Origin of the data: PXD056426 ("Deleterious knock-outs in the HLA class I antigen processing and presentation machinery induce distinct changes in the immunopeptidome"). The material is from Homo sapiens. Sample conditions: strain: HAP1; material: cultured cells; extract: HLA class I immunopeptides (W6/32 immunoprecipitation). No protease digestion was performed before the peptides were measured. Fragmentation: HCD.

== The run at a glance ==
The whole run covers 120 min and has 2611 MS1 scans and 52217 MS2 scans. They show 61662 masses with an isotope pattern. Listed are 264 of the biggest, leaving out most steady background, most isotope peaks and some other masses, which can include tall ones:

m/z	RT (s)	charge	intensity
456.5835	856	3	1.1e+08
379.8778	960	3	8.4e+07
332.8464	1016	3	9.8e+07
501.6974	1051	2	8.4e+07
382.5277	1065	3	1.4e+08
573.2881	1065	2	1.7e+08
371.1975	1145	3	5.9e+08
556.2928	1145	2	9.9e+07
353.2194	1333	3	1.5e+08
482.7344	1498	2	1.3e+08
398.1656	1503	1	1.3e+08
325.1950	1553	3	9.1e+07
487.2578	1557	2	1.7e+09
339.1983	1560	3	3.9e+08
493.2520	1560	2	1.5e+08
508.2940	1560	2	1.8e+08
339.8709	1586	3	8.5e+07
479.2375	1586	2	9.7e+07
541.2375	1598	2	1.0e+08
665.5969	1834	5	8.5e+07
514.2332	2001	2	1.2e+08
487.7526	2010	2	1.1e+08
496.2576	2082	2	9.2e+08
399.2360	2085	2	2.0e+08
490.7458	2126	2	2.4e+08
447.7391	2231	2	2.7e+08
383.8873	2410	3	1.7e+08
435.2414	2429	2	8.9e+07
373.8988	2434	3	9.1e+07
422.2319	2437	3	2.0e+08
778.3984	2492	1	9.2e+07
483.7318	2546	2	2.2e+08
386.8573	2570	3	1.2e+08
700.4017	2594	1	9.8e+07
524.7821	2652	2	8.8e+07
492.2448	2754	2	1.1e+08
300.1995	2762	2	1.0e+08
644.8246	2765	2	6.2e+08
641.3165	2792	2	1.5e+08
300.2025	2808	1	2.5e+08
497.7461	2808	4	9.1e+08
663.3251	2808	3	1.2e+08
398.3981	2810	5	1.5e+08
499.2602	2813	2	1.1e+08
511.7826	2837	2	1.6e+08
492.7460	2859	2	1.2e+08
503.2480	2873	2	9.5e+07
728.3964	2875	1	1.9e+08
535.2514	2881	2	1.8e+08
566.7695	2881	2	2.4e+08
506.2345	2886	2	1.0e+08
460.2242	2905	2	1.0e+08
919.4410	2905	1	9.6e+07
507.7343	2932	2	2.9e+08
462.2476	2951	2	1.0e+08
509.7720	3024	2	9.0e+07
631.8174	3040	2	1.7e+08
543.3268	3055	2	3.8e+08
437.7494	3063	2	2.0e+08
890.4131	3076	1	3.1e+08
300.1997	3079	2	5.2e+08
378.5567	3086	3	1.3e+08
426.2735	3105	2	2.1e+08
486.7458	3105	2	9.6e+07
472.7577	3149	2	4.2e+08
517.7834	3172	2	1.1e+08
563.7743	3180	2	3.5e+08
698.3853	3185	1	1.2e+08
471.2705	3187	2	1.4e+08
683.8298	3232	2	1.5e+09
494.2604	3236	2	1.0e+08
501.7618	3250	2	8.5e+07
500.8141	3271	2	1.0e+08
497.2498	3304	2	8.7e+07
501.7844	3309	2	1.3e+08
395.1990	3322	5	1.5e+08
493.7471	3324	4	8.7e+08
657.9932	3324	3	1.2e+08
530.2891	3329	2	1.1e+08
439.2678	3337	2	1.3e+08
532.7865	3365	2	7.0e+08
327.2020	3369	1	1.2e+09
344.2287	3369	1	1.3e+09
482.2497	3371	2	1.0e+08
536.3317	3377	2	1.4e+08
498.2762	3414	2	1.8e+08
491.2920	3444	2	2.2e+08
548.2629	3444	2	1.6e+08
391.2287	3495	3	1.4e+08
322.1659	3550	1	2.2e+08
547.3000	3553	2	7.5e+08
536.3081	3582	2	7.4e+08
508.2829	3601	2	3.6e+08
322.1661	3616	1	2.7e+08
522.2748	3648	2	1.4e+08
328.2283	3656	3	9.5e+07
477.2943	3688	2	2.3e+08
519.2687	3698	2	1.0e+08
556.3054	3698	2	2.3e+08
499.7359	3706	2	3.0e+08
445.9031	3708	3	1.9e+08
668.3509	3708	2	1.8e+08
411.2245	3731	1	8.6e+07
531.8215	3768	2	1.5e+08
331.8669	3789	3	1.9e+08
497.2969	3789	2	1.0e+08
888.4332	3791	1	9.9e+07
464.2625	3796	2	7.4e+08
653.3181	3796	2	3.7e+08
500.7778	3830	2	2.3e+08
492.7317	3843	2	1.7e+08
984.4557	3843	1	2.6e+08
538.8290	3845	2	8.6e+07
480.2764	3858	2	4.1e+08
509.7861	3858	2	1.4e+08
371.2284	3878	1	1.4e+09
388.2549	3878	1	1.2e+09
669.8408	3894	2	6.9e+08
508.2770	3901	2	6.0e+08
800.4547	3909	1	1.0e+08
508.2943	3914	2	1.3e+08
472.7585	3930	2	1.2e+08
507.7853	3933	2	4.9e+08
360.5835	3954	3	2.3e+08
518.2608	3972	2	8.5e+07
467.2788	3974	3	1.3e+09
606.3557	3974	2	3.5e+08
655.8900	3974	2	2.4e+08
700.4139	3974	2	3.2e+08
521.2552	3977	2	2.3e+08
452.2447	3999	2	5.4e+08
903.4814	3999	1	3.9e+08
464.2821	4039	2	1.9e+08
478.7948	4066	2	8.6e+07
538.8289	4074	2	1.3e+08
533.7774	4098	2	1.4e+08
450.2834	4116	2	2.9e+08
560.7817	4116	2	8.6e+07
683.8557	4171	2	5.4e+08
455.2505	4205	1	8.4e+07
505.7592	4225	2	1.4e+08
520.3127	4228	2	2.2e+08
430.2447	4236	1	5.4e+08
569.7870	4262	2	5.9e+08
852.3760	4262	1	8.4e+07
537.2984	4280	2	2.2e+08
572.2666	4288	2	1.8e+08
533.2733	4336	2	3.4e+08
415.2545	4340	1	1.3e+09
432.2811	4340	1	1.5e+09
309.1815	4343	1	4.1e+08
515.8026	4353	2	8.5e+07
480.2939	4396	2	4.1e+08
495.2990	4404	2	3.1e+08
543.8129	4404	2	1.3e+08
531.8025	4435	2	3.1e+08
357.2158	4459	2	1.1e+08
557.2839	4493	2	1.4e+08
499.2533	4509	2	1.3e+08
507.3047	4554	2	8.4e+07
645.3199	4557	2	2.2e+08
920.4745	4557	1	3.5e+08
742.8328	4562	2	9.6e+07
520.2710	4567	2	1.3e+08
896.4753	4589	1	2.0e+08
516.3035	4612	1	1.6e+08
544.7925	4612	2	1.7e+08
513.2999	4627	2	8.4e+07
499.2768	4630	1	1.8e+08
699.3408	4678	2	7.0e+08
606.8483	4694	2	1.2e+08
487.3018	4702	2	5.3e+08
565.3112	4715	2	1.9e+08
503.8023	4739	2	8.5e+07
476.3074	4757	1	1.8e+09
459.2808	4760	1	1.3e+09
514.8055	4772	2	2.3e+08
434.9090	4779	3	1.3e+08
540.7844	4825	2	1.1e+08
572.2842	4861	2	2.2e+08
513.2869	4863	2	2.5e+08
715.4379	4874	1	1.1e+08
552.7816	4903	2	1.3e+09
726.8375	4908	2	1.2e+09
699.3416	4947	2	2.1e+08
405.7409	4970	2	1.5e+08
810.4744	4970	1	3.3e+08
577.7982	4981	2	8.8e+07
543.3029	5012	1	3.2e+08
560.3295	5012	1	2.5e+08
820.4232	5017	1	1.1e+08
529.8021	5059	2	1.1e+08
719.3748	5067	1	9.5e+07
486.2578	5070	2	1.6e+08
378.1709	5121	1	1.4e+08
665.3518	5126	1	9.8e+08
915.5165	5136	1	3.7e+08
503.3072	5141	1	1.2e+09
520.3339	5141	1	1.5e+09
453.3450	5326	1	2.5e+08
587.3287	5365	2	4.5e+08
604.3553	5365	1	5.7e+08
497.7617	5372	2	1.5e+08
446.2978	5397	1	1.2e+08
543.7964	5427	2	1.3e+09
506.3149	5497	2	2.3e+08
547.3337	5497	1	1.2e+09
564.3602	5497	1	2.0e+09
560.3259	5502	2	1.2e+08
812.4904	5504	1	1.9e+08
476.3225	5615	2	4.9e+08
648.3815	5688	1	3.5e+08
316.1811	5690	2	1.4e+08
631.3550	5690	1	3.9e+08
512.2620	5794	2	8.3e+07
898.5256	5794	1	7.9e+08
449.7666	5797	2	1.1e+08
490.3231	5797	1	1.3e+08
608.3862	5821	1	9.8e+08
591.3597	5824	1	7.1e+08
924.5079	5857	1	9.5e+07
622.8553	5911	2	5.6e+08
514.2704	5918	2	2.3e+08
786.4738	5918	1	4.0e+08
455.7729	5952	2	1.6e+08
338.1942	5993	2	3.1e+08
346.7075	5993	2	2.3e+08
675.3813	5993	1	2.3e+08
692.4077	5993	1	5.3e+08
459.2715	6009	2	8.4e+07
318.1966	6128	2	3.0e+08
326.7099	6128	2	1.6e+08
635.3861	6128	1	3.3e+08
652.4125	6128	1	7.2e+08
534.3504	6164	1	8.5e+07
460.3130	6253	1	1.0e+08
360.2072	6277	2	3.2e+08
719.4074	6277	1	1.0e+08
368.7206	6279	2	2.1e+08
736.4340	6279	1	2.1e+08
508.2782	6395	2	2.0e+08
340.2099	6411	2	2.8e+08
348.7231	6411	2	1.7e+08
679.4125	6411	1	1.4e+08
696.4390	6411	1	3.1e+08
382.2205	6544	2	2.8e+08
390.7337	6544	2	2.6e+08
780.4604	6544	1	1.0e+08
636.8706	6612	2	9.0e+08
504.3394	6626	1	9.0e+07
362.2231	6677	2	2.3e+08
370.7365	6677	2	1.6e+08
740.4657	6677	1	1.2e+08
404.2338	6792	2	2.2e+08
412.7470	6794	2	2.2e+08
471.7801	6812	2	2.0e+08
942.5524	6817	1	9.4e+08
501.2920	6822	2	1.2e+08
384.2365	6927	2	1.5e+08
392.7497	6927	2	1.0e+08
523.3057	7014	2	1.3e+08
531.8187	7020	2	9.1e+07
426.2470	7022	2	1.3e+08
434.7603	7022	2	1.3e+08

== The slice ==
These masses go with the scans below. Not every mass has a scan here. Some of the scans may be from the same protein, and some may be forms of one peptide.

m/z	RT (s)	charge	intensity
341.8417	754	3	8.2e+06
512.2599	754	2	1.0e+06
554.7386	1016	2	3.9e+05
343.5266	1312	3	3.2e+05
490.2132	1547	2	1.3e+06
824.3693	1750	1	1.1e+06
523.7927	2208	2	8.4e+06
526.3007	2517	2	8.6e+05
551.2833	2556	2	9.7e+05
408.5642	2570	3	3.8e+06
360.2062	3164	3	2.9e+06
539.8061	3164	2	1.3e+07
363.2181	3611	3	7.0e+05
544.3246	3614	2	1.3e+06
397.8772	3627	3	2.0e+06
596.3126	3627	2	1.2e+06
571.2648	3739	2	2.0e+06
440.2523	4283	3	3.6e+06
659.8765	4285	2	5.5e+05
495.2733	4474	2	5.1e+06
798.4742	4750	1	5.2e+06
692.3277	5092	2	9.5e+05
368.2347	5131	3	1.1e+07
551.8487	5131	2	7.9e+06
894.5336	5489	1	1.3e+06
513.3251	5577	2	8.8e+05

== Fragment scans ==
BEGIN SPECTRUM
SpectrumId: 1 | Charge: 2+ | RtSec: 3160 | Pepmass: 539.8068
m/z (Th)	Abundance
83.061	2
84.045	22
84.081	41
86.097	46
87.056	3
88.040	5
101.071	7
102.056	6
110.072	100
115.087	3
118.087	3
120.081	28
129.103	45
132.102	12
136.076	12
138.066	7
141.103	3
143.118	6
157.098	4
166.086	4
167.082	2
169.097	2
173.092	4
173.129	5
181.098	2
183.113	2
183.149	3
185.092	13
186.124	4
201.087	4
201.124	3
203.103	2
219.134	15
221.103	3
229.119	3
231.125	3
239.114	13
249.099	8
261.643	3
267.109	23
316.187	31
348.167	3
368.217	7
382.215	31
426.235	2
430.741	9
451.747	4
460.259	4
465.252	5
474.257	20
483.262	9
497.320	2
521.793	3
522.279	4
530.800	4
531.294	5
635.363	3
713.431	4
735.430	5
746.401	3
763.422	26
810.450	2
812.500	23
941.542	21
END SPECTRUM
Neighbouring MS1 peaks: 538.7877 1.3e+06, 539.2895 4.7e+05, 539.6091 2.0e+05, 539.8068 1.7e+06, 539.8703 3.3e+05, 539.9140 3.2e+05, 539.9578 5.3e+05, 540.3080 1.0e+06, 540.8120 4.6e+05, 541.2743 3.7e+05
Shortlist: {"HEVRIQPSL": "high, 99%"}
Protein: F-box only protein 38 (FBXO38, Q6PIJ6)
Fragment ions:
- 110.072: H immonium
- 86.097: L/I immonium
- 316.187: y3
- 382.215: b6(2+)
- 763.422: b6
- 267.109: b2
- 812.500: y7
- 84.045: E-H2O immonium
- 941.542: y8
- 474.257: b8(2+)
- 219.134: y2
- 185.092: internal PS
- 239.114: a2
- 132.102: y1
- 430.741: b7(2+)
- 249.099: b2-H2O
- 101.071: Q immonium
- 102.056: E immonium
- 735.430: a6
- 531.294: parent-NH3(2+)
- 465.252: b8-H2O(2+)
- 157.098: internal PS-CO
- 530.800: parent-H2O(2+)
- 522.279: b4
- 713.431: y6
- 635.363: b5
- 201.124: y2-H2O
- 746.401: b6-NH3
- 261.643: b4(2+)
- 229.119: internal EV
- 348.167: b3-H2O
- 426.235: y4-H2O
- 497.320: internal VRIQ
- 167.082: internal PS-H2O

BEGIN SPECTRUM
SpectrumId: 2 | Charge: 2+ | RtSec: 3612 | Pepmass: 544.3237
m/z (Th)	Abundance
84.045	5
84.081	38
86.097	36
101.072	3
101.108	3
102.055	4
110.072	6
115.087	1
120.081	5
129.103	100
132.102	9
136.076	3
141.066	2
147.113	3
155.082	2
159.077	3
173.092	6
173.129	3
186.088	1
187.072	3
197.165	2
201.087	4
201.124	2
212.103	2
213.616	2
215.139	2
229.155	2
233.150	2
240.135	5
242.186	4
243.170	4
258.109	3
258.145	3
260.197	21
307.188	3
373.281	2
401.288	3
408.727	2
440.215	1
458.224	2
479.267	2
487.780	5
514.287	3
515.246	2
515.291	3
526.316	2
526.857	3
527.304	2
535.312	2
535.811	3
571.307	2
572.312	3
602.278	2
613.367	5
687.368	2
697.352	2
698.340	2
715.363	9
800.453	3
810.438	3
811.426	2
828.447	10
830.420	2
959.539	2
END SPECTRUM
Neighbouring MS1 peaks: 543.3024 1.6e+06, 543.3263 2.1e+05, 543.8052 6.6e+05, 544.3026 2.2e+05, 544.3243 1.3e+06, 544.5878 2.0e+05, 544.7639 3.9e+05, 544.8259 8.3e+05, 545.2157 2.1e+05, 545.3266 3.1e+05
Shortlist: {"KEQESLIKL": "high, 99%"}
Protein: Intermembrane lipid transfer protein VPS13D (VPS13D, Q5THJ4)
Fragment ions:
- 84.081: K-NH3 immonium
- 86.097: L/I immonium
- 260.197: y2
- 828.447: b7
- 132.102: y1
- 715.363: b6
- 240.135: b2-H2O
- 84.045: E-H2O immonium
- 102.055: E immonium
- 242.186: y2-H2O
- 243.170: y2-NH3
- 810.438: b7-H2O
- 101.108: a1
- 535.811: parent-NH3(2+)
- 800.453: a7
- 258.145: b2
- 101.072: Q immonium
- 959.539: y8
- 697.352: b6-H2O
- 458.224: internal QESL
- 811.426: b7-NH3
- 698.340: b6-NH3
- 687.368: a6
- 373.281: y3
- 602.278: b5
- 515.246: b4
- 535.312: parent-H2O(2+)

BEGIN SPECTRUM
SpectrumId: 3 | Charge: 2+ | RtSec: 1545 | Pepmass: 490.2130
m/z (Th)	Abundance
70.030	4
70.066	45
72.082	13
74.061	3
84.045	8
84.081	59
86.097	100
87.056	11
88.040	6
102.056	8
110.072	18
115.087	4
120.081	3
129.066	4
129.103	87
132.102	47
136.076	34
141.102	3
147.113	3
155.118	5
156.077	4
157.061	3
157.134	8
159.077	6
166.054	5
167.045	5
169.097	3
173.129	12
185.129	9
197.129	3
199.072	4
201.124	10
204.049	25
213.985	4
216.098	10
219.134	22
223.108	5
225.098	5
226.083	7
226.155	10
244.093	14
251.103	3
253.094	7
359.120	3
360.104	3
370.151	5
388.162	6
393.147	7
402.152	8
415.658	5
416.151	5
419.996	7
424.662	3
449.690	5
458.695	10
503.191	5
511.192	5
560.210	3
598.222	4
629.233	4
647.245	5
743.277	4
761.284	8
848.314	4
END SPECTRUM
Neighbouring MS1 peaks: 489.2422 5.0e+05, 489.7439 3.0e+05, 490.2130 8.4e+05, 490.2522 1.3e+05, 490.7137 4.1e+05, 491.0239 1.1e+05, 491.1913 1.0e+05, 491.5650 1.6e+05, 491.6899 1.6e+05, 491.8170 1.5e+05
Shortlist: {"YSHDGSNSL": "high, 99%"}
Protein: Extracellular matrix organizing protein FRAS1 (FRAS1, Q86XX4)
Fragment ions:
- 86.097: L/I immonium
- 132.102: y1
- 136.076: Y immonium
- 219.134: y2
- 110.072: H immonium
- 87.056: N immonium
- 201.124: y2-H2O
- 761.284: b7
- 388.162: b3
- 88.040: D immonium
- 647.245: b6
- 223.108: a2
- 503.191: b4
- 370.151: b3-H2O
- 416.151: b8-NH3(2+)
- 415.658: b8-H2O(2+)
- 629.233: b6-H2O
- 848.314: b8
- 743.277: b7-H2O
- 424.662: b8(2+)
- 251.103: b2
- 560.210: b5

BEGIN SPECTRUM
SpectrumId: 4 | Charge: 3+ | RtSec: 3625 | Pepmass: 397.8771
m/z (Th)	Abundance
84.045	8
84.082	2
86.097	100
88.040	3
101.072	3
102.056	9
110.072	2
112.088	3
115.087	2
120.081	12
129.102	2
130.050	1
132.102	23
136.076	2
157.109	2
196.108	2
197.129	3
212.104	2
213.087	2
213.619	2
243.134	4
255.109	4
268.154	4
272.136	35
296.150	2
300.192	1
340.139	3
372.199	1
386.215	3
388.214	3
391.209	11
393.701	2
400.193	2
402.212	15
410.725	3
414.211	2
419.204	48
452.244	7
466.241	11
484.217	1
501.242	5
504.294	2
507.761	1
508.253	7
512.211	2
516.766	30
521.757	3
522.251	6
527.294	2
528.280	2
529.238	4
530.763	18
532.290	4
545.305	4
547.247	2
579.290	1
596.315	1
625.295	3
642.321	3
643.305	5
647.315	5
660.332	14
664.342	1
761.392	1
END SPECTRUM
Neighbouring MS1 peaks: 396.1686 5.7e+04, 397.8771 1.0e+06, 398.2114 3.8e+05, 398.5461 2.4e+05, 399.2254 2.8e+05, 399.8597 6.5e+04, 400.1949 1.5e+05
Shortlist: {"RDFLDRQEL": "high, 99%"}
Protein: Zinc finger protein 275 (ZNF275, Q9NSD4)
Fragment ions:
- 86.097: L/I immonium
- 419.204: b3
- 272.136: b2
- 132.102: y1
- 530.763: b8(2+)
- 402.212: b6(2+)
- 660.332: y5
- 120.081: F immonium
- 466.241: b7(2+)
- 391.209: a3
- 102.056: E immonium
- 84.045: E-H2O immonium
- 522.251: b8-NH3(2+)
- 647.315: b5
- 643.305: y5-NH3
- 545.305: y4
- 255.109: b2-NH3
- 243.134: y2-H2O
- 529.238: internal DRQE
- 532.290: b4
- 642.321: y5-H2O
- 88.040: D immonium
- 101.072: Q immonium
- 521.757: b8-H2O(2+)
- 112.088: R-NH3 immonium
- 414.211: internal RQE
- 504.294: a4
- 528.280: y4-NH3
- 393.701: b6-NH3(2+)
- 527.294: y4-H2O
- 400.193: internal DRQ

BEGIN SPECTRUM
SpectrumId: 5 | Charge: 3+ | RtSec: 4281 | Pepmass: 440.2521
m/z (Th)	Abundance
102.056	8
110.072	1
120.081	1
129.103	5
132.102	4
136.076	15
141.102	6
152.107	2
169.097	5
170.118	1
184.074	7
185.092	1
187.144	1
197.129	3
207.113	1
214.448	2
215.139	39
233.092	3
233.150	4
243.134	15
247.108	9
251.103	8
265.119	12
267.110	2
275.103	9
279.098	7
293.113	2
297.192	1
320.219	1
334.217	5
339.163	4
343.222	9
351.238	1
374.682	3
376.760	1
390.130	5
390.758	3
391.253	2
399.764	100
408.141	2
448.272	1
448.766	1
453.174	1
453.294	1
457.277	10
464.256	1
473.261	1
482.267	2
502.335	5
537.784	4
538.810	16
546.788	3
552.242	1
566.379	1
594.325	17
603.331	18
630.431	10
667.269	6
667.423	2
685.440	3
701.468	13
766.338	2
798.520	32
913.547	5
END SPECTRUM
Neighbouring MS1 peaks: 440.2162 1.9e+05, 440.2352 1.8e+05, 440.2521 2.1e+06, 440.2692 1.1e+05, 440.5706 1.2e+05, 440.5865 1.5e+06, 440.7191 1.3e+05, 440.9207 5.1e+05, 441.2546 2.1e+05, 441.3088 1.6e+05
Shortlist: {"LEYDPAKRITL": "high, 99%"}
Protein: Dual specificity protein kinase CLK1 (CLK1, P49759)
Fragment ions:
- 399.764: y7(2+)
- 215.139: a2
- 798.520: y7
- 603.331: y10(2+)
- 594.325: b10(2+)
- 538.810: y9(2+)
- 243.134: b2
- 136.076: Y immonium
- 701.468: y6
- 265.119: internal EY-CO
- 630.431: y5
- 457.277: y8(2+)
- 275.103: internal EY-H2O
- 251.103: internal YD-CO
- 102.056: E immonium
- 279.098: internal YD
- 141.102: internal PA-CO
- 502.335: y4
- 390.130: internal EYD-H2O
- 913.547: y8
- 169.097: internal PA
- 233.150: y2
- 132.102: y1
- 390.758: y7-H2O(2+)
- 667.423: internal PAKRIT
- 293.113: internal EY
- 391.253: y7-NH3(2+)
- 408.141: internal EYD
- 297.192: internal PAK
- 351.238: y6(2+)
- 566.379: internal PAKRI
- 453.294: internal PAKR
- 448.272: y8-H2O(2+)
- 448.766: y8-NH3(2+)

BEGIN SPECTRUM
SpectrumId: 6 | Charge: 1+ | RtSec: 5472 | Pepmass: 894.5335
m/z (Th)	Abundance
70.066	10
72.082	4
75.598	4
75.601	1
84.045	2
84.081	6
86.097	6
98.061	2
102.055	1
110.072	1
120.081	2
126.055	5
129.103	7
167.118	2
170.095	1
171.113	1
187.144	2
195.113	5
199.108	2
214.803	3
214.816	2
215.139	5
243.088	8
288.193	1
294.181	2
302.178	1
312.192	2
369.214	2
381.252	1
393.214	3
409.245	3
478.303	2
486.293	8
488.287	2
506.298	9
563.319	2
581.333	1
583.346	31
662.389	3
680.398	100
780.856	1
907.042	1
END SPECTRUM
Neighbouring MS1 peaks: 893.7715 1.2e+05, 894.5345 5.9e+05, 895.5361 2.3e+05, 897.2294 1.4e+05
Shortlist: {"TIPPPTLGV": "fairly high, 90%"}
Protein: Terminal nucleotidyltransferase 4A (TENT4A, Q5XG87)
Fragment ions:
- 680.398: y7
- 583.346: y6
- 70.066: P immonium
- 506.298: b5
- 486.293: y5
- 86.097: L/I immonium
- 195.113: internal PP
- 215.139: b2
- 72.082: V immonium
- 393.214: internal PPPT
- 409.245: b4
- 662.389: y7-H2O
- 187.144: a2
- 478.303: a5
- 488.287: b5-H2O
- 312.192: b3
- 199.108: internal PT
- 563.319: internal PPPTLG
- 167.118: internal PP-CO
- 369.214: internal PTLG
- 171.113: internal LG
- 288.193: y3
- 381.252: a4

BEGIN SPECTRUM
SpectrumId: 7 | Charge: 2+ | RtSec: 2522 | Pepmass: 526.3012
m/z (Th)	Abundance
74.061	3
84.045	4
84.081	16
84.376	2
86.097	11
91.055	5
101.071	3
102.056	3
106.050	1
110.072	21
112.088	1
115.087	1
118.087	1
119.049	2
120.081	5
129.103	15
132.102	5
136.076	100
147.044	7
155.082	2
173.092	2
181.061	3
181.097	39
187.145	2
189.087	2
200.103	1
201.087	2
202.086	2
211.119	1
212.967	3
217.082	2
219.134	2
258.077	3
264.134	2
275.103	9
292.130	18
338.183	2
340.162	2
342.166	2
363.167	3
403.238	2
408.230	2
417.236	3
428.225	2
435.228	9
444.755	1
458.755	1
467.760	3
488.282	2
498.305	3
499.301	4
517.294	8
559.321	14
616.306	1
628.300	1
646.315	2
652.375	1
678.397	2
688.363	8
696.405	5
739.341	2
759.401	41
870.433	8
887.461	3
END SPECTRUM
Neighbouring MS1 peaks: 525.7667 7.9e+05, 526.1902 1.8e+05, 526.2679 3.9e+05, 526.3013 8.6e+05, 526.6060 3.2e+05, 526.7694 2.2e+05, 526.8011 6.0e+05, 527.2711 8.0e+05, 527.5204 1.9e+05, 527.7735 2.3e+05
Shortlist: {"REVIPTHTV": "fairly high, 95%"}
Protein: Transcriptional adapter 1 (TADA1, Q96BN2)
Fragment ions:
- 110.072: H immonium
- 86.097: L/I immonium
- 517.294: parent-H2O(2+)
- 696.405: b6
- 84.045: E-H2O immonium
- 467.760: b8(2+)
- 102.056: E immonium
- 74.061: T immonium
- 498.305: b4
- 417.236: b7(2+)
- 408.230: b7-H2O(2+)
- 678.397: b6-H2O
- 338.183: y3-H2O
- 219.134: y2
- 458.755: b8-H2O(2+)
- 112.088: R-NH3 immonium
- 118.087: y1

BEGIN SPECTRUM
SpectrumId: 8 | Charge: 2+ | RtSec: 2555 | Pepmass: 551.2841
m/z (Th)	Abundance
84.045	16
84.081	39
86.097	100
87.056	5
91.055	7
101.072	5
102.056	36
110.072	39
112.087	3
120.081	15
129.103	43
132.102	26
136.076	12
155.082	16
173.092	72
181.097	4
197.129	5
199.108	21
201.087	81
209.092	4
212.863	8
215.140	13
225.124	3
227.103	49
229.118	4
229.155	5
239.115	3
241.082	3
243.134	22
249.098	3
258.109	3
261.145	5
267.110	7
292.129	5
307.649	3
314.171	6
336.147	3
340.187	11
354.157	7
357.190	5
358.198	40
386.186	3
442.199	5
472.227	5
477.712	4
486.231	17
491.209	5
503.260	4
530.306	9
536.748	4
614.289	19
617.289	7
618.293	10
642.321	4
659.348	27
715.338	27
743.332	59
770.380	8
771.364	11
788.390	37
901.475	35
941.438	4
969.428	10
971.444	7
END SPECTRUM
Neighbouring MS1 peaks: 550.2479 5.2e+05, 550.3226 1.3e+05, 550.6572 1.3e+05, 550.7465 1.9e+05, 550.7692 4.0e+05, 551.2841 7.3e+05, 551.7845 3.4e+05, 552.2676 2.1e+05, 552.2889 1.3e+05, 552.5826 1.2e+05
Shortlist: {"AELEERQNL": "high, 99%"}
Protein: ATPase family AAA domain-containing protein 5 (ATAD5, Q96QE3)
Fragment ions:
- 86.097: L/I immonium
- 201.087: b2
- 173.092: a2
- 788.390: y6
- 102.056: E immonium
- 901.475: y7
- 659.348: y5
- 132.102: y1
- 84.045: E-H2O immonium
- 771.364: y6-NH3
- 530.306: y4
- 770.380: y6-H2O
- 314.171: b3
- 101.072: Q immonium
- 87.056: N immonium
- 229.118: y2-NH3
- 642.321: y5-NH3
- 386.186: y6-NH3(2+)
- 112.087: R-NH3 immonium

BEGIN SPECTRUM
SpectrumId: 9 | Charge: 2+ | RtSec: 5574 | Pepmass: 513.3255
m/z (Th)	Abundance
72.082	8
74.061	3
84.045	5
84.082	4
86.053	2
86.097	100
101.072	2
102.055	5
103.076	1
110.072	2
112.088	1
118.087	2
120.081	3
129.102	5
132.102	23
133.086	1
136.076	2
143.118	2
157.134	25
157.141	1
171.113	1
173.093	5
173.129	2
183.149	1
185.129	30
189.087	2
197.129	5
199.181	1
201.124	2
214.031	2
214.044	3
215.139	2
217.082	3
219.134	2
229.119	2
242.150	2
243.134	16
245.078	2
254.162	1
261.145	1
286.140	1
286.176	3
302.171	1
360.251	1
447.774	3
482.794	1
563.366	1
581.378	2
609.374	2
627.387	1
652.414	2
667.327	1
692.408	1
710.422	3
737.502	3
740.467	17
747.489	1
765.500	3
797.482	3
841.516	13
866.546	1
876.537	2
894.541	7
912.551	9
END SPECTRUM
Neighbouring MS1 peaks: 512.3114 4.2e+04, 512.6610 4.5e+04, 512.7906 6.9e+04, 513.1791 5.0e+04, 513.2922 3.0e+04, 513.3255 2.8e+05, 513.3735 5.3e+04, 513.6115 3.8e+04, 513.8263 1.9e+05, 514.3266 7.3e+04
Shortlist: {"IATPRIIEL": "high, 99%"}
Protein: Sperm microtubule associated protein 2-like (SPMAP2L, P0DJG4)
Fragment ions:
- 86.097: L/I immonium
- 185.129: b2
- 157.134: a2
- 132.102: y1
- 740.467: y6
- 243.134: y2-H2O
- 841.516: y7
- 912.551: y8
- 894.541: b8
- 102.055: E immonium
- 173.093: internal AT
- 84.045: E-H2O immonium
- 765.500: b7
- 286.176: b3
- 737.502: a7
- 74.061: T immonium
- 447.774: b8(2+)
- 609.374: internal PRIIE
- 876.537: b8-H2O
- 652.414: b6
- 261.145: y2
- 747.489: b7-H2O
- 866.546: a8
- 112.088: R-NH3 immonium
- 254.162: internal PR

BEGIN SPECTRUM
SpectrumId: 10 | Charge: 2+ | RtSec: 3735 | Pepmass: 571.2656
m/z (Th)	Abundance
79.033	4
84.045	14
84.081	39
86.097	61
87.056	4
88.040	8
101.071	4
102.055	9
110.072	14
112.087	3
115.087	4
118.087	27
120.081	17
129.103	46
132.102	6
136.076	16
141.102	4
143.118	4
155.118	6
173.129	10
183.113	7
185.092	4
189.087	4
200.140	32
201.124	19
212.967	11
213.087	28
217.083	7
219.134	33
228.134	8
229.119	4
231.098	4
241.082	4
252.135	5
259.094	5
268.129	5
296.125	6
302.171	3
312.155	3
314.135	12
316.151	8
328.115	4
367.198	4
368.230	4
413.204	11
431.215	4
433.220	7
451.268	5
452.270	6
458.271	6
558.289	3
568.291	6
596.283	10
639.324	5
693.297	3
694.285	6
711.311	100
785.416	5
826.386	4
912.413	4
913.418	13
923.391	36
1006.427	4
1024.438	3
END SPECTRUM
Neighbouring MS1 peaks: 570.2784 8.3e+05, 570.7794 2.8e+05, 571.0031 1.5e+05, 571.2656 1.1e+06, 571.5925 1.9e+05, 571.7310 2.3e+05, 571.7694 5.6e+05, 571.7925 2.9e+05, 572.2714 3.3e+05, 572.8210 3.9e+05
Shortlist: {"REFYDPDTV": "high, 99%"}
Protein: Protein C-mannosyl-transferase DPY19L3 (DPY19L3, Q6ZPD9)
Fragment ions:
- 711.311: b5
- 923.391: b7
- 219.134: y2
- 118.087: y1
- 201.124: y2-H2O
- 120.081: F immonium
- 136.076: Y immonium
- 84.045: E-H2O immonium
- 314.135: internal PDT
- 413.204: y4-H2O
- 596.283: b4
- 102.055: E immonium
- 316.151: y3-H2O
- 88.040: D immonium
- 433.220: b3
- 568.291: a4
- 296.125: internal PDT-H2O
- 694.285: b5-NH3
- 1006.427: b8-H2O
- 431.215: y4
- 328.115: internal DPD
- 1024.438: b8
- 112.087: R-NH3 immonium
- 693.297: b5-H2O

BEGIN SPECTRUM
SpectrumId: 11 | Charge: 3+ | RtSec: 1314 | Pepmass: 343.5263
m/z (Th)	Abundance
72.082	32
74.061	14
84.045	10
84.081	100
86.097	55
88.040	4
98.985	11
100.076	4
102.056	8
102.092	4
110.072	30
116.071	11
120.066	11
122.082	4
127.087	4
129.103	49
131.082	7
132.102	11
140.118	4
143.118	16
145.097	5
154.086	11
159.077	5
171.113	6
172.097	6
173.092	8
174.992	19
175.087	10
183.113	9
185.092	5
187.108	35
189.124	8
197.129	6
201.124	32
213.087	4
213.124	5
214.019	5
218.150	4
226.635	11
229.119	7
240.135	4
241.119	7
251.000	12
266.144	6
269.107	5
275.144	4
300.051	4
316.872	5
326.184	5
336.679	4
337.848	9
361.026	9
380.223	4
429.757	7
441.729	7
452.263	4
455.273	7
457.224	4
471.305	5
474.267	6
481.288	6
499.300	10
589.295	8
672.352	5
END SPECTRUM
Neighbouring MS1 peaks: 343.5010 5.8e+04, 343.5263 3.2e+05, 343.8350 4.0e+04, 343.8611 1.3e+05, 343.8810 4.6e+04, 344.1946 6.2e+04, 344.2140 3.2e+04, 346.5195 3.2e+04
Shortlist: {"KEVSKMHGL": "high, 99%"}
Protein: Ras-like protein family member 11A (RASL11A, Q6T310)
Fragment ions:
- 84.081: K-NH3 immonium
- 86.097: L/I immonium
- 72.082: V immonium
- 110.072: H immonium
- 132.102: y1
- 84.045: E-H2O immonium
- 337.848: parent-NH3(3+)
- 102.056: E immonium
- 189.124: y2
- 229.119: y4(2+)
- 441.729: y8-H2O(2+)
- 241.119: b2-NH3
- 171.113: y2-H2O
- 326.184: y3
- 672.352: y6
- 457.224: y4
- 336.679: y6(2+)
- 240.135: b2-H2O

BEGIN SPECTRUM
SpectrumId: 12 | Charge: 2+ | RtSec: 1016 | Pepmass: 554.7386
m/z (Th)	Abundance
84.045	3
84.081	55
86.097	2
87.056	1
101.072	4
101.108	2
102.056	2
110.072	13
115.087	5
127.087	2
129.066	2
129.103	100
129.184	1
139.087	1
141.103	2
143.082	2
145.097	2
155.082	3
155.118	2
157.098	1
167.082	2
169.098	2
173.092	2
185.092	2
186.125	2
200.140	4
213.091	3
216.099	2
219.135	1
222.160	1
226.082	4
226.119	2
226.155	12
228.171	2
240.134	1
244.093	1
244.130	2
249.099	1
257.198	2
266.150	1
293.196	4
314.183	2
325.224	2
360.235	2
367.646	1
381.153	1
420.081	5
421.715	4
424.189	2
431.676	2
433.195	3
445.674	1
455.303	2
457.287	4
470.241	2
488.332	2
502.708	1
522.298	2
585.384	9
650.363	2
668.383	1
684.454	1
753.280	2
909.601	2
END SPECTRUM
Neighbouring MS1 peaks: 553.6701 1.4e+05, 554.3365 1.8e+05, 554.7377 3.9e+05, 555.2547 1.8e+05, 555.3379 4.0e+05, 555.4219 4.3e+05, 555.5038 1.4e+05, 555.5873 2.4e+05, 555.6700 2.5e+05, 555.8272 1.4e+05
Shortlist: {"NEHEDQHSL": "fairly high, 85%"}
Protein: Rho guanine nucleotide exchange factor 28 (ARHGEF28, Q8N1W1)
Fragment ions:
- 110.072: H immonium
- 101.072: Q immonium
- 226.082: b2-H2O
- 433.195: y7(2+)
- 84.045: E-H2O immonium
- 216.099: a2
- 102.056: E immonium
- 753.280: b6
- 86.097: L/I immonium
- 424.189: y7-H2O(2+)
- 87.056: a1
- 381.153: b3
- 219.135: y2
- 445.674: b7(2+)
- 244.093: b2

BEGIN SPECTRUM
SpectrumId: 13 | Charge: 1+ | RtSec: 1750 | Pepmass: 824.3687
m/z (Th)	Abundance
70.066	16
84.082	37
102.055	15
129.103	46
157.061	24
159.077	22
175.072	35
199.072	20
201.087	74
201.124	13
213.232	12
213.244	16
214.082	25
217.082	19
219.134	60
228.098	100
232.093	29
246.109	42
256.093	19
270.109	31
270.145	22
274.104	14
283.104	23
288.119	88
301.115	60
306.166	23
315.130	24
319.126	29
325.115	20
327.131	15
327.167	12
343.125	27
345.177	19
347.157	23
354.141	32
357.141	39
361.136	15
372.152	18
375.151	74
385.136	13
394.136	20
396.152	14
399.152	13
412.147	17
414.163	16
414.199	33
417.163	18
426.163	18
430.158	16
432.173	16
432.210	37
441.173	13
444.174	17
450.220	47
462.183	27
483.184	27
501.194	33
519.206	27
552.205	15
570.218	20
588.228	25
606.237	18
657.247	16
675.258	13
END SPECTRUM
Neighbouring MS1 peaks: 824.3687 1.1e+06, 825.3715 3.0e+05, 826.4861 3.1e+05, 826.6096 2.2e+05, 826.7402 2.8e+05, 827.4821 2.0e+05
Shortlist: {"SSAESGSSL": "high, 99%"}
Protein: Phospholipase DDHD1 (DDHD1, Q8NEL9)
Fragment ions:
- 288.119: internal SAE
- 375.151: b4
- 219.134: y2
- 450.220: y5
- 246.109: b3
- 357.141: b4-H2O
- 432.210: y5-H2O
- 175.072: b2
- 501.194: b6-H2O
- 270.109: internal SAE-H2O
- 232.093: internal SGS
- 319.126: internal SGSS
- 462.183: b5
- 519.206: b6
- 214.082: internal SGS-H2O
- 588.228: b7-H2O
- 306.166: y3
- 347.157: a4
- 345.177: y4-H2O
- 256.093: internal ESG-H2O
- 606.237: b7
- 444.174: b5-H2O
- 361.136: internal ESGS
- 102.055: E immonium
- 274.104: internal ESG
- 201.124: y2-H2O
- 675.258: b8-H2O

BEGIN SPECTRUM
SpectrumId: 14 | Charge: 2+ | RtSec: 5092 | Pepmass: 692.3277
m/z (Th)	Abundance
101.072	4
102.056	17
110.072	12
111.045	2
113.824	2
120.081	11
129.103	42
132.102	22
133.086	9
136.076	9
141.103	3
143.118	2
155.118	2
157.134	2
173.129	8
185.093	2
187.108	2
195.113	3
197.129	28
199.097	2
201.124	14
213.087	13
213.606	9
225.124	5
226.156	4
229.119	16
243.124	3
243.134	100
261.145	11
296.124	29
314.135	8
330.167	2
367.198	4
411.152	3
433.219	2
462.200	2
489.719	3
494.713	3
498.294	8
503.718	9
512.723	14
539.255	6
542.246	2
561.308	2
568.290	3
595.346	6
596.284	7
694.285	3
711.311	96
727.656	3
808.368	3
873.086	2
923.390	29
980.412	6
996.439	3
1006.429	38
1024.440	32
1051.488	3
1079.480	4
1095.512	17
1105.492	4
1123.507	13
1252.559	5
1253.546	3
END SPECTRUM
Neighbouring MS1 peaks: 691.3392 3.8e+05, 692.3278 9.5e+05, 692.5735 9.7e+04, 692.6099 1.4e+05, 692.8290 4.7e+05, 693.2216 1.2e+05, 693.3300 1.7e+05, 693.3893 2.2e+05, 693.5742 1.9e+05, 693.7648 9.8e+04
Compared with scan 10, this peptide measures about 242.12 Da heavier. The peaks in common include that scan's b3, b4, b5, b7 and b8.
Shortlist: {"REFYDPDTVEL": "high, 99%"}
Protein: Protein C-mannosyl-transferase DPY19L3 (DPY19L3, Q6ZPD9)
Fragment ions:
- 243.134: y2-H2O
- 711.311: b5
- 1006.429: b8-H2O
- 1024.440: b8
- 296.124: internal PDT-H2O
- 923.390: b7
- 132.102: y1
- 1095.512: a9
- 102.056: E immonium
- 229.119: internal VE
- 201.124: internal TV
- 512.723: b8(2+)
- 1123.507: b9
- 213.087: internal DP
- 120.081: F immonium
- 261.145: y2
- 136.076: Y immonium
- 503.718: b8-H2O(2+)
- 173.129: internal TV-CO
- 314.135: internal PDT
- 596.284: b4
- 1252.559: b10
- 1105.492: b9-H2O
- 568.290: a4
- 996.439: a8
- 694.285: b5-NH3
- 808.368: b6
- 185.093: internal DP-CO
- 433.219: b3
- 330.167: internal TVE
- 462.200: b7(2+)
- 542.246: internal PDTVE

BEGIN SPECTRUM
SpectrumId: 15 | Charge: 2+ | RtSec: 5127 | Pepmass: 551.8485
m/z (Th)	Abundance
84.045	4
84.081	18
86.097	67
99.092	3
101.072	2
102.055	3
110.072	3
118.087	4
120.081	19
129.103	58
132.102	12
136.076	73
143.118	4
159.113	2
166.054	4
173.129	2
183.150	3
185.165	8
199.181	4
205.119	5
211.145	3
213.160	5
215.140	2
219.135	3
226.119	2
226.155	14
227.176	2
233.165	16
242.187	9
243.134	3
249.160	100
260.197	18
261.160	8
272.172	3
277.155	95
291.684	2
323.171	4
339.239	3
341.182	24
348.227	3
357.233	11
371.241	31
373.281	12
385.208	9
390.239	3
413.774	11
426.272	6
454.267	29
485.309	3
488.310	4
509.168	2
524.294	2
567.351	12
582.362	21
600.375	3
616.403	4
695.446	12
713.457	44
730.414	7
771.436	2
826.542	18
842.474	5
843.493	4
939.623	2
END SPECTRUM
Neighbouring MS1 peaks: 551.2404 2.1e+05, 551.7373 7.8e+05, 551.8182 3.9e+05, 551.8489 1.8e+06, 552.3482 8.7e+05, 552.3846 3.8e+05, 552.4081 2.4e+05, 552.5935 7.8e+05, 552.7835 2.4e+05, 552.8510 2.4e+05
Shortlist: {"YLLPKDIKL": "high, 99%"}
Protein: Ras-like protein family member 11A (RASL11A, Q6T310)
Fragment ions:
- 249.160: a2
- 277.155: b2
- 136.076: Y immonium
- 86.097: L/I immonium
- 713.457: y6
- 454.267: internal LPKD
- 341.182: internal PKD
- 582.362: internal PKDIK
- 84.081: K-NH3 immonium
- 826.542: y7
- 260.197: y2
- 226.155: internal PK
- 373.281: y3
- 695.446: y6-H2O
- 132.102: y1
- 357.233: y6(2+)
- 413.774: y7(2+)
- 242.187: y2-H2O
- 730.414: b6
- 843.493: b7
- 199.181: internal LL-CO
- 488.310: y4
- 616.403: y5
- 390.239: b3
- 348.227: y6-H2O(2+)
- 485.309: internal KDIK
- 339.239: internal LPK
- 211.145: internal LP
- 183.150: internal LP-CO
- 939.623: y8
- 227.176: internal LL

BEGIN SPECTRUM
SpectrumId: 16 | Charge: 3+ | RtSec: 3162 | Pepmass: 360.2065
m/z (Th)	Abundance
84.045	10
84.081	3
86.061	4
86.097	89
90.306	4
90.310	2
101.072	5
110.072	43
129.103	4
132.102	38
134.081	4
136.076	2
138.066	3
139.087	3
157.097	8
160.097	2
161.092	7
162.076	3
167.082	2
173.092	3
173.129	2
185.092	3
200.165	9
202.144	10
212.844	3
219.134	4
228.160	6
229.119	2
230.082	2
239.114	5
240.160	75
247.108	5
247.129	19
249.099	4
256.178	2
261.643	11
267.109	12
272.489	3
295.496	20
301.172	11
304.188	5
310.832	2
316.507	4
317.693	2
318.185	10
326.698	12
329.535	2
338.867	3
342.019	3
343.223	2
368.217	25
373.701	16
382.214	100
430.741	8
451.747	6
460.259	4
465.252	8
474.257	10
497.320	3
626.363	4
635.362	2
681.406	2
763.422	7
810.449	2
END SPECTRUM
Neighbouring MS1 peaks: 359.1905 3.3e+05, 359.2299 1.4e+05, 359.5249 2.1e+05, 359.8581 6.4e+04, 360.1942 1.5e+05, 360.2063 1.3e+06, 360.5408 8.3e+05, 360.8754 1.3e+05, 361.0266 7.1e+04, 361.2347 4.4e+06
Same neutral mass as scan 1, at another charge and at about the same time. The peaks in common include scan 1's b4(2+), b5, b6, b6(2+), b7(2+), b8(2+), y1 and y2.
Shortlist: {"HEVRIQPSL": "high, 99%"}
Protein: F-box only protein 38 (FBXO38, Q6PIJ6)
Fragment ions:
- 382.214: b6(2+)
- 86.097: L/I immonium
- 110.072: H immonium
- 132.102: y1
- 373.701: b6-NH3(2+)
- 267.109: b2
- 261.643: b4(2+)
- 474.257: b8(2+)
- 318.185: b5(2+)
- 84.045: E-H2O immonium
- 465.252: b8-H2O(2+)
- 157.097: internal PS-CO
- 430.741: b7(2+)
- 763.422: b6
- 239.114: a2
- 101.072: Q immonium
- 219.134: y2
- 249.099: b2-H2O
- 497.320: internal VRIQ
- 185.092: internal PS
- 635.362: b5
- 229.119: internal EV
- 167.082: internal PS-H2O
- 256.178: internal VR

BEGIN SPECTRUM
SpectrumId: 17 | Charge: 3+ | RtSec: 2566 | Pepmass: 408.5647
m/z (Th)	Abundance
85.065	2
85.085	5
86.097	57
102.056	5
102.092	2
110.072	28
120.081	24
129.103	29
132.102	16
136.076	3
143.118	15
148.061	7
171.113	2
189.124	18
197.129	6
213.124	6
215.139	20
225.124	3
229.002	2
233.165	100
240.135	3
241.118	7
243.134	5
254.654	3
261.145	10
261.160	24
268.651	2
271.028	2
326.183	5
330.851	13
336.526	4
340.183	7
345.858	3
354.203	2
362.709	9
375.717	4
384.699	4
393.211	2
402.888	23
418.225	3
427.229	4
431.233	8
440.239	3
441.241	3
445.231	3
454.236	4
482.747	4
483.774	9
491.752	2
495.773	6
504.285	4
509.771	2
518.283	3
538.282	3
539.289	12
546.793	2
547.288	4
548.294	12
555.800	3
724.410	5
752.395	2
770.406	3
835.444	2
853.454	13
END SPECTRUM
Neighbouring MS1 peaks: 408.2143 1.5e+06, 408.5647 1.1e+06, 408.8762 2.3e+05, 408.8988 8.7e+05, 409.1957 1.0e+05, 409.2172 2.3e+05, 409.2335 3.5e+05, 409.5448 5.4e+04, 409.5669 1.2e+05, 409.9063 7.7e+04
Shortlist: {"KEIEERLHGL": "high, 99%"}
Protein: Phospholipase DDHD1 (DDHD1, Q8NEL9)
Fragment ions:
- 86.097: L/I immonium
- 110.072: H immonium
- 402.888: parent-NH3(3+)
- 215.139: internal EI-CO
- 189.124: y2
- 132.102: y1
- 853.454: y7
- 548.294: y9(2+)
- 539.289: y9-H2O(2+)
- 483.774: y8(2+)
- 362.709: y6(2+)
- 241.118: b2-NH3
- 102.056: E immonium
- 326.183: y3
- 243.134: internal EI
- 724.410: y6
- 384.699: b6-NH3(2+)
- 427.229: y7(2+)
- 240.135: b2-H2O
- 441.241: b7-NH3(2+)
- 418.225: y7-H2O(2+)
- 518.283: b8(2+)
- 225.124: internal EI-H2O
- 538.282: b9-NH3(2+)
- 171.113: y2-H2O
- 546.793: b9(2+)
- 509.771: b8-NH3(2+)
- 393.211: b6(2+)
- 354.203: b3-NH3
- 835.444: y7-H2O

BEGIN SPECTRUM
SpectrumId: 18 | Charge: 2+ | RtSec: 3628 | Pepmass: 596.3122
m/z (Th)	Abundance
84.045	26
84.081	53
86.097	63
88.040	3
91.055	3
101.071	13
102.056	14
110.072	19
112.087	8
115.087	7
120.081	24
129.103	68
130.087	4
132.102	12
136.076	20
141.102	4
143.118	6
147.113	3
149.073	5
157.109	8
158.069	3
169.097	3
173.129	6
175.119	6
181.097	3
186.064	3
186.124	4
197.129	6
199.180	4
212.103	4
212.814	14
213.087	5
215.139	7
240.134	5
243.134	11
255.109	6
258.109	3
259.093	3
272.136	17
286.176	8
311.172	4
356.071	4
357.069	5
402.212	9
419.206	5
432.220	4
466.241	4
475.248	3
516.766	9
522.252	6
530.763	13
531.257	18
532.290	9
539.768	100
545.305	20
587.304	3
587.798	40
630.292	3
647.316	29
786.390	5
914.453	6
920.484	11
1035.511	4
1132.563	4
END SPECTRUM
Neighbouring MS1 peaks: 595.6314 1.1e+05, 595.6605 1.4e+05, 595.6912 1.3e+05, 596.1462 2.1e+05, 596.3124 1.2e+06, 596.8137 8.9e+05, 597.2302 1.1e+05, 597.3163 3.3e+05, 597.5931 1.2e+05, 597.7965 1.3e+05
The same neutral mass as scan 4, in a different charge state and at about the same time. The peaks in common include that scan's b3, b4, b5, b6(2+), b7(2+), b8(2+), y1 and y4.
Shortlist: {"RDFLDRQEL": "high, 99%"}
Protein: Zinc finger protein 275 (ZNF275, Q9NSD4)
Fragment ions:
- 86.097: L/I immonium
- 587.798: parent-NH3(2+)
- 647.316: b5
- 84.045: E-H2O immonium
- 120.081: F immonium
- 545.305: y4
- 272.136: b2
- 102.056: E immonium
- 101.071: Q immonium
- 530.763: b8(2+)
- 132.102: y1
- 243.134: y2-H2O
- 920.484: y7
- 402.212: b6(2+)
- 532.290: b4
- 112.087: R-NH3 immonium
- 914.453: b7-NH3
- 255.109: b2-NH3
- 522.252: b8-NH3(2+)
- 786.390: b6-NH3
- 419.206: b3
- 1035.511: y8
- 466.241: b7(2+)
- 630.292: b5-NH3
- 88.040: D immonium
- 587.304: parent-H2O(2+)

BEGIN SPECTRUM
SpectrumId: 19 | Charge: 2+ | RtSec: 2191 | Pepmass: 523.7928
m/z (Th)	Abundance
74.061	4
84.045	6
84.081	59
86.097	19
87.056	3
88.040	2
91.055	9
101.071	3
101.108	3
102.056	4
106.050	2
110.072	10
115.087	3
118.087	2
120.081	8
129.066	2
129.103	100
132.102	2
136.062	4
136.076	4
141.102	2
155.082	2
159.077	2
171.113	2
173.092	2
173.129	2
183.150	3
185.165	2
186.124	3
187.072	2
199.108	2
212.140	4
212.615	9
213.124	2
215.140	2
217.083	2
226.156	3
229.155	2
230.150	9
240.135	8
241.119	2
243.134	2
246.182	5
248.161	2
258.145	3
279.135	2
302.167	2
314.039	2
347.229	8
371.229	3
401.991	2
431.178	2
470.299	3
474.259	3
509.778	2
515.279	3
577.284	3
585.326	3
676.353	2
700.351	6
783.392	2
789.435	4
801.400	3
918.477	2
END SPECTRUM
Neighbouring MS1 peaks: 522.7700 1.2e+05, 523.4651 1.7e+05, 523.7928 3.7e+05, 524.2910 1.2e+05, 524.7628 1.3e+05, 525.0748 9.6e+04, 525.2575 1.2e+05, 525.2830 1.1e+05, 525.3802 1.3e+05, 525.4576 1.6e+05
Shortlist: {"KEIVDDTKV": "high, 99%"}
Protein: Box C/D snoRNA protein 1 (ZNHIT6, Q9NWK9)
Fragment ions:
- 84.081: K-NH3 immonium
- 86.097: L/I immonium
- 230.150: a2
- 347.229: y3
- 240.135: b2-H2O
- 700.351: b6
- 84.045: E-H2O immonium
- 246.182: y2
- 102.056: E immonium
- 74.061: T immonium
- 789.435: y7
- 371.229: b3
- 101.108: a1
- 515.279: parent-NH3(2+)
- 577.284: y5
- 258.145: b2
- 585.326: b5
- 470.299: b4
- 801.400: b7
- 918.477: y8
- 241.119: b2-NH3
- 783.392: b7-H2O
- 229.155: y2-NH3
- 676.353: y6
- 431.178: internal VDDT
- 88.040: D immonium
- 118.087: y1

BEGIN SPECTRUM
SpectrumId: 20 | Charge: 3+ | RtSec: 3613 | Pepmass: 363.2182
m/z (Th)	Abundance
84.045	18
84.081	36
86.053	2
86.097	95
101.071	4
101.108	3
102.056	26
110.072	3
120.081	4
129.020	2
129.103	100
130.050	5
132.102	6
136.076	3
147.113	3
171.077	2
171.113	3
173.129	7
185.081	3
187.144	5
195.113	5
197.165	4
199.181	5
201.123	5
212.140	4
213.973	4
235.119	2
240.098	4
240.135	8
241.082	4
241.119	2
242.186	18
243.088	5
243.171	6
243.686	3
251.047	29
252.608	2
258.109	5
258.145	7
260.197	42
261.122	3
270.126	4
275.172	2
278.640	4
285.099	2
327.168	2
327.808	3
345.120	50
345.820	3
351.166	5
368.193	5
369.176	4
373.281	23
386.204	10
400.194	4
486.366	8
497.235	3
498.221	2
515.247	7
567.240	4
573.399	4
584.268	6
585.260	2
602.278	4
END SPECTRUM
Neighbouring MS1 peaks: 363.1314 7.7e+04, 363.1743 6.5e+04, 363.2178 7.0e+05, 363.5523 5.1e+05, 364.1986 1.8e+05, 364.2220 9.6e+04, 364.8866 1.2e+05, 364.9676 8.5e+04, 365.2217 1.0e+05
Same neutral mass as scan 2, in a different charge state and at about the same time. Shared peaks include that scan's b2, b4, b5, y1, y2 and y3.
Shortlist: {"KEQESLIKL": "high, 99%"}
Protein: Intermembrane lipid transfer protein VPS13D (VPS13D, Q5THJ4)
Fragment ions:
- 86.097: L/I immonium
- 260.197: y2
- 84.081: K-NH3 immonium
- 102.056: E immonium
- 373.281: y3
- 242.186: y2-H2O
- 84.045: E-H2O immonium
- 386.204: b3
- 486.366: y4
- 240.135: b2-H2O
- 258.145: b2
- 515.247: b4
- 132.102: y1
- 584.268: b5-H2O
- 243.171: y2-NH3
- 187.144: y3(2+)
- 368.193: b3-H2O
- 602.278: b5
- 369.176: b3-NH3
- 573.399: y5
- 101.071: Q immonium
- 243.686: y4(2+)
- 497.235: b4-H2O
- 101.108: a1
- 241.119: b2-NH3
- 498.221: b4-NH3

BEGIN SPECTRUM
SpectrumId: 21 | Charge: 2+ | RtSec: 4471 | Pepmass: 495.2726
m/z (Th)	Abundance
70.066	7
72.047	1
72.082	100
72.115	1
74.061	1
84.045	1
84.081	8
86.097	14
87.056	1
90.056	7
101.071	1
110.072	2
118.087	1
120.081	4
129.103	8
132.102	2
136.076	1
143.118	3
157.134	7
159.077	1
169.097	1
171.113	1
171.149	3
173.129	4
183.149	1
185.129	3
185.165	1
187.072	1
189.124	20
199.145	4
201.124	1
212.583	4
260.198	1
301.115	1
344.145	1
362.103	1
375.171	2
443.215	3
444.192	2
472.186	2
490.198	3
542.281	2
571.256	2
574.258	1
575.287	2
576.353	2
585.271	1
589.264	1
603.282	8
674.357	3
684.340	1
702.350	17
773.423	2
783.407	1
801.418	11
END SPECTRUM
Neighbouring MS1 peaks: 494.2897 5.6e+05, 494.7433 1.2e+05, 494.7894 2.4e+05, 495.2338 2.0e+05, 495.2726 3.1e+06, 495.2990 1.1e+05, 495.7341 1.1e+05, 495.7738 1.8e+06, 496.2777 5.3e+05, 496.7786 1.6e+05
Shortlist: {"KMDDIVVVA": "high, 98%"}
Protein: BLOC-1-related complex subunit 5 (BORCS5, Q969J3)
Fragment ions:
- 72.082: V immonium
- 189.124: y2
- 702.350: b6
- 86.097: L/I immonium
- 801.418: b7
- 84.081: K-NH3 immonium
- 603.282: b5
- 90.056: y1
- 199.145: internal VV
- 490.198: b4
- 171.149: internal VV-CO
- 443.215: internal DDIV
- 674.357: a6
- 472.186: b4-H2O
- 773.423: a7
- 375.171: b3
- 575.287: a5
- 344.145: internal DDI
- 171.113: y2-H2O
- 684.340: b6-H2O
- 362.103: internal MDD
- 783.407: b7-H2O
- 585.271: b5-H2O

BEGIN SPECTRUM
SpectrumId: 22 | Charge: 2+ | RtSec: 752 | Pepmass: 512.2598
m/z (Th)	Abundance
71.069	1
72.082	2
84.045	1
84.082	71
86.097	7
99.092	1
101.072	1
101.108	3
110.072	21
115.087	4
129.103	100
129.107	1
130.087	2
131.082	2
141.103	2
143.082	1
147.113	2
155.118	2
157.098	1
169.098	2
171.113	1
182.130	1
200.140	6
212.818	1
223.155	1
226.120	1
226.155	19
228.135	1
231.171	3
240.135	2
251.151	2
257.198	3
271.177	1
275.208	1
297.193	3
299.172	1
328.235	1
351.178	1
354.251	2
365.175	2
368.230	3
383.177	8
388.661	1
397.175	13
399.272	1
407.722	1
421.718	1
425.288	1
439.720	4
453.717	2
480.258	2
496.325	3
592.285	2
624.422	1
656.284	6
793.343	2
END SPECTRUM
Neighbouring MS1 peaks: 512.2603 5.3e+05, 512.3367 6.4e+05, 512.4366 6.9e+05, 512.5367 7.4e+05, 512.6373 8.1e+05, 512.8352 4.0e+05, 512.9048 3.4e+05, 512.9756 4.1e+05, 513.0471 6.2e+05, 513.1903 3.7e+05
Shortlist: {"KEM[Oxidation]GGHHIV": "fairly high, 90%"}
Protein: Hypoxanthine-guanine phosphoribosyltransferase (HPRT1, P00492)
Fragment ions:
- 84.082: K-NH3 immonium
- 110.072: H immonium
- 397.175: b7(2+)
- 86.097: L/I immonium
- 656.284: b6
- 368.230: y3
- 101.108: a1
- 231.171: y2
- 453.717: b8(2+)
- 240.135: b2-H2O
- 592.285: b6-CH4SO
- 72.082: V immonium
- 480.258: parent-CH4SO(2+)
- 793.343: b7
- 84.045: E-H2O immonium
- 388.661: b7-NH3(2+)

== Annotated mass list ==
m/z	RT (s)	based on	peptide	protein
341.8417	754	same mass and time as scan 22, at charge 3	KEM[Oxidation]GGHHIV	HPRT1
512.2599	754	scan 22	KEM[Oxidation]GGHHIV	HPRT1
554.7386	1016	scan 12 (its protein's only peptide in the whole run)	NEHEDQHSL	ARHGEF28 (rests on one peptide)
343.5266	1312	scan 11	KEVSKMHGL	RASL11A
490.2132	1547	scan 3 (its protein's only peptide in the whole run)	YSHDGSNSL	FRAS1 (rests on one peptide)
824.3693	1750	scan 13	SSAESGSSL	DDHD1
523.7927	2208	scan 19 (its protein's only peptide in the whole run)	KEIVDDTKV	ZNHIT6 (rests on one peptide)
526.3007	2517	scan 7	REVIPTHTV	TADA1
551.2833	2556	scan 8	AELEERQNL	ATAD5
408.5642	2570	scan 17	KEIEERLHGL	DDHD1
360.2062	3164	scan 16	HEVRIQPSL	FBXO38
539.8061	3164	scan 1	HEVRIQPSL	FBXO38
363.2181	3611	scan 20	KEQESLIKL	VPS13D
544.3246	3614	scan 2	KEQESLIKL	VPS13D
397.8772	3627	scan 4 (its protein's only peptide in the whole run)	RDFLDRQEL	ZNF275 (rests on one peptide)
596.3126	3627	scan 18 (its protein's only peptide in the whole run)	RDFLDRQEL	ZNF275 (rests on one peptide)
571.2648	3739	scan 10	REFYDPDTV	DPY19L3
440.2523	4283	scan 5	LEYDPAKRITL	CLK1
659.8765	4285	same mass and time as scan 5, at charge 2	LEYDPAKRITL	CLK1
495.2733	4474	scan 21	KMDDIVVVA	BORCS5
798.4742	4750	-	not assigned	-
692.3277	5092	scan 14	REFYDPDTVEL	DPY19L3
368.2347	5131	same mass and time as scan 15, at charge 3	YLLPKDIKL	RASL11A
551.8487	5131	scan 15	YLLPKDIKL	RASL11A
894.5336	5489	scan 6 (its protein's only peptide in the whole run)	TIPPPTLGV	TENT4A (rests on one peptide)
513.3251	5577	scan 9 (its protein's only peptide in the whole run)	IATPRIIEL	SPMAP2L (rests on one peptide)

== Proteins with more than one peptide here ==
- Scans 10 and 14: 2 peptides of Protein C-mannosyl-transferase DPY19L3 (DPY19L3, Q6ZPD9). These scans cover residues 551-561 of its 716 residues.
- Scans 11 and 15: 2 peptides of Ras-like protein family member 11A (RASL11A, Q6T310). These scans cover residues 22-30 and 194-202 of its 242 residues.
- Scans 13 and 17: 2 peptides of Phospholipase DDHD1 (DDHD1, Q8NEL9). These scans cover residues 92-100 and 591-600 of its 900 residues.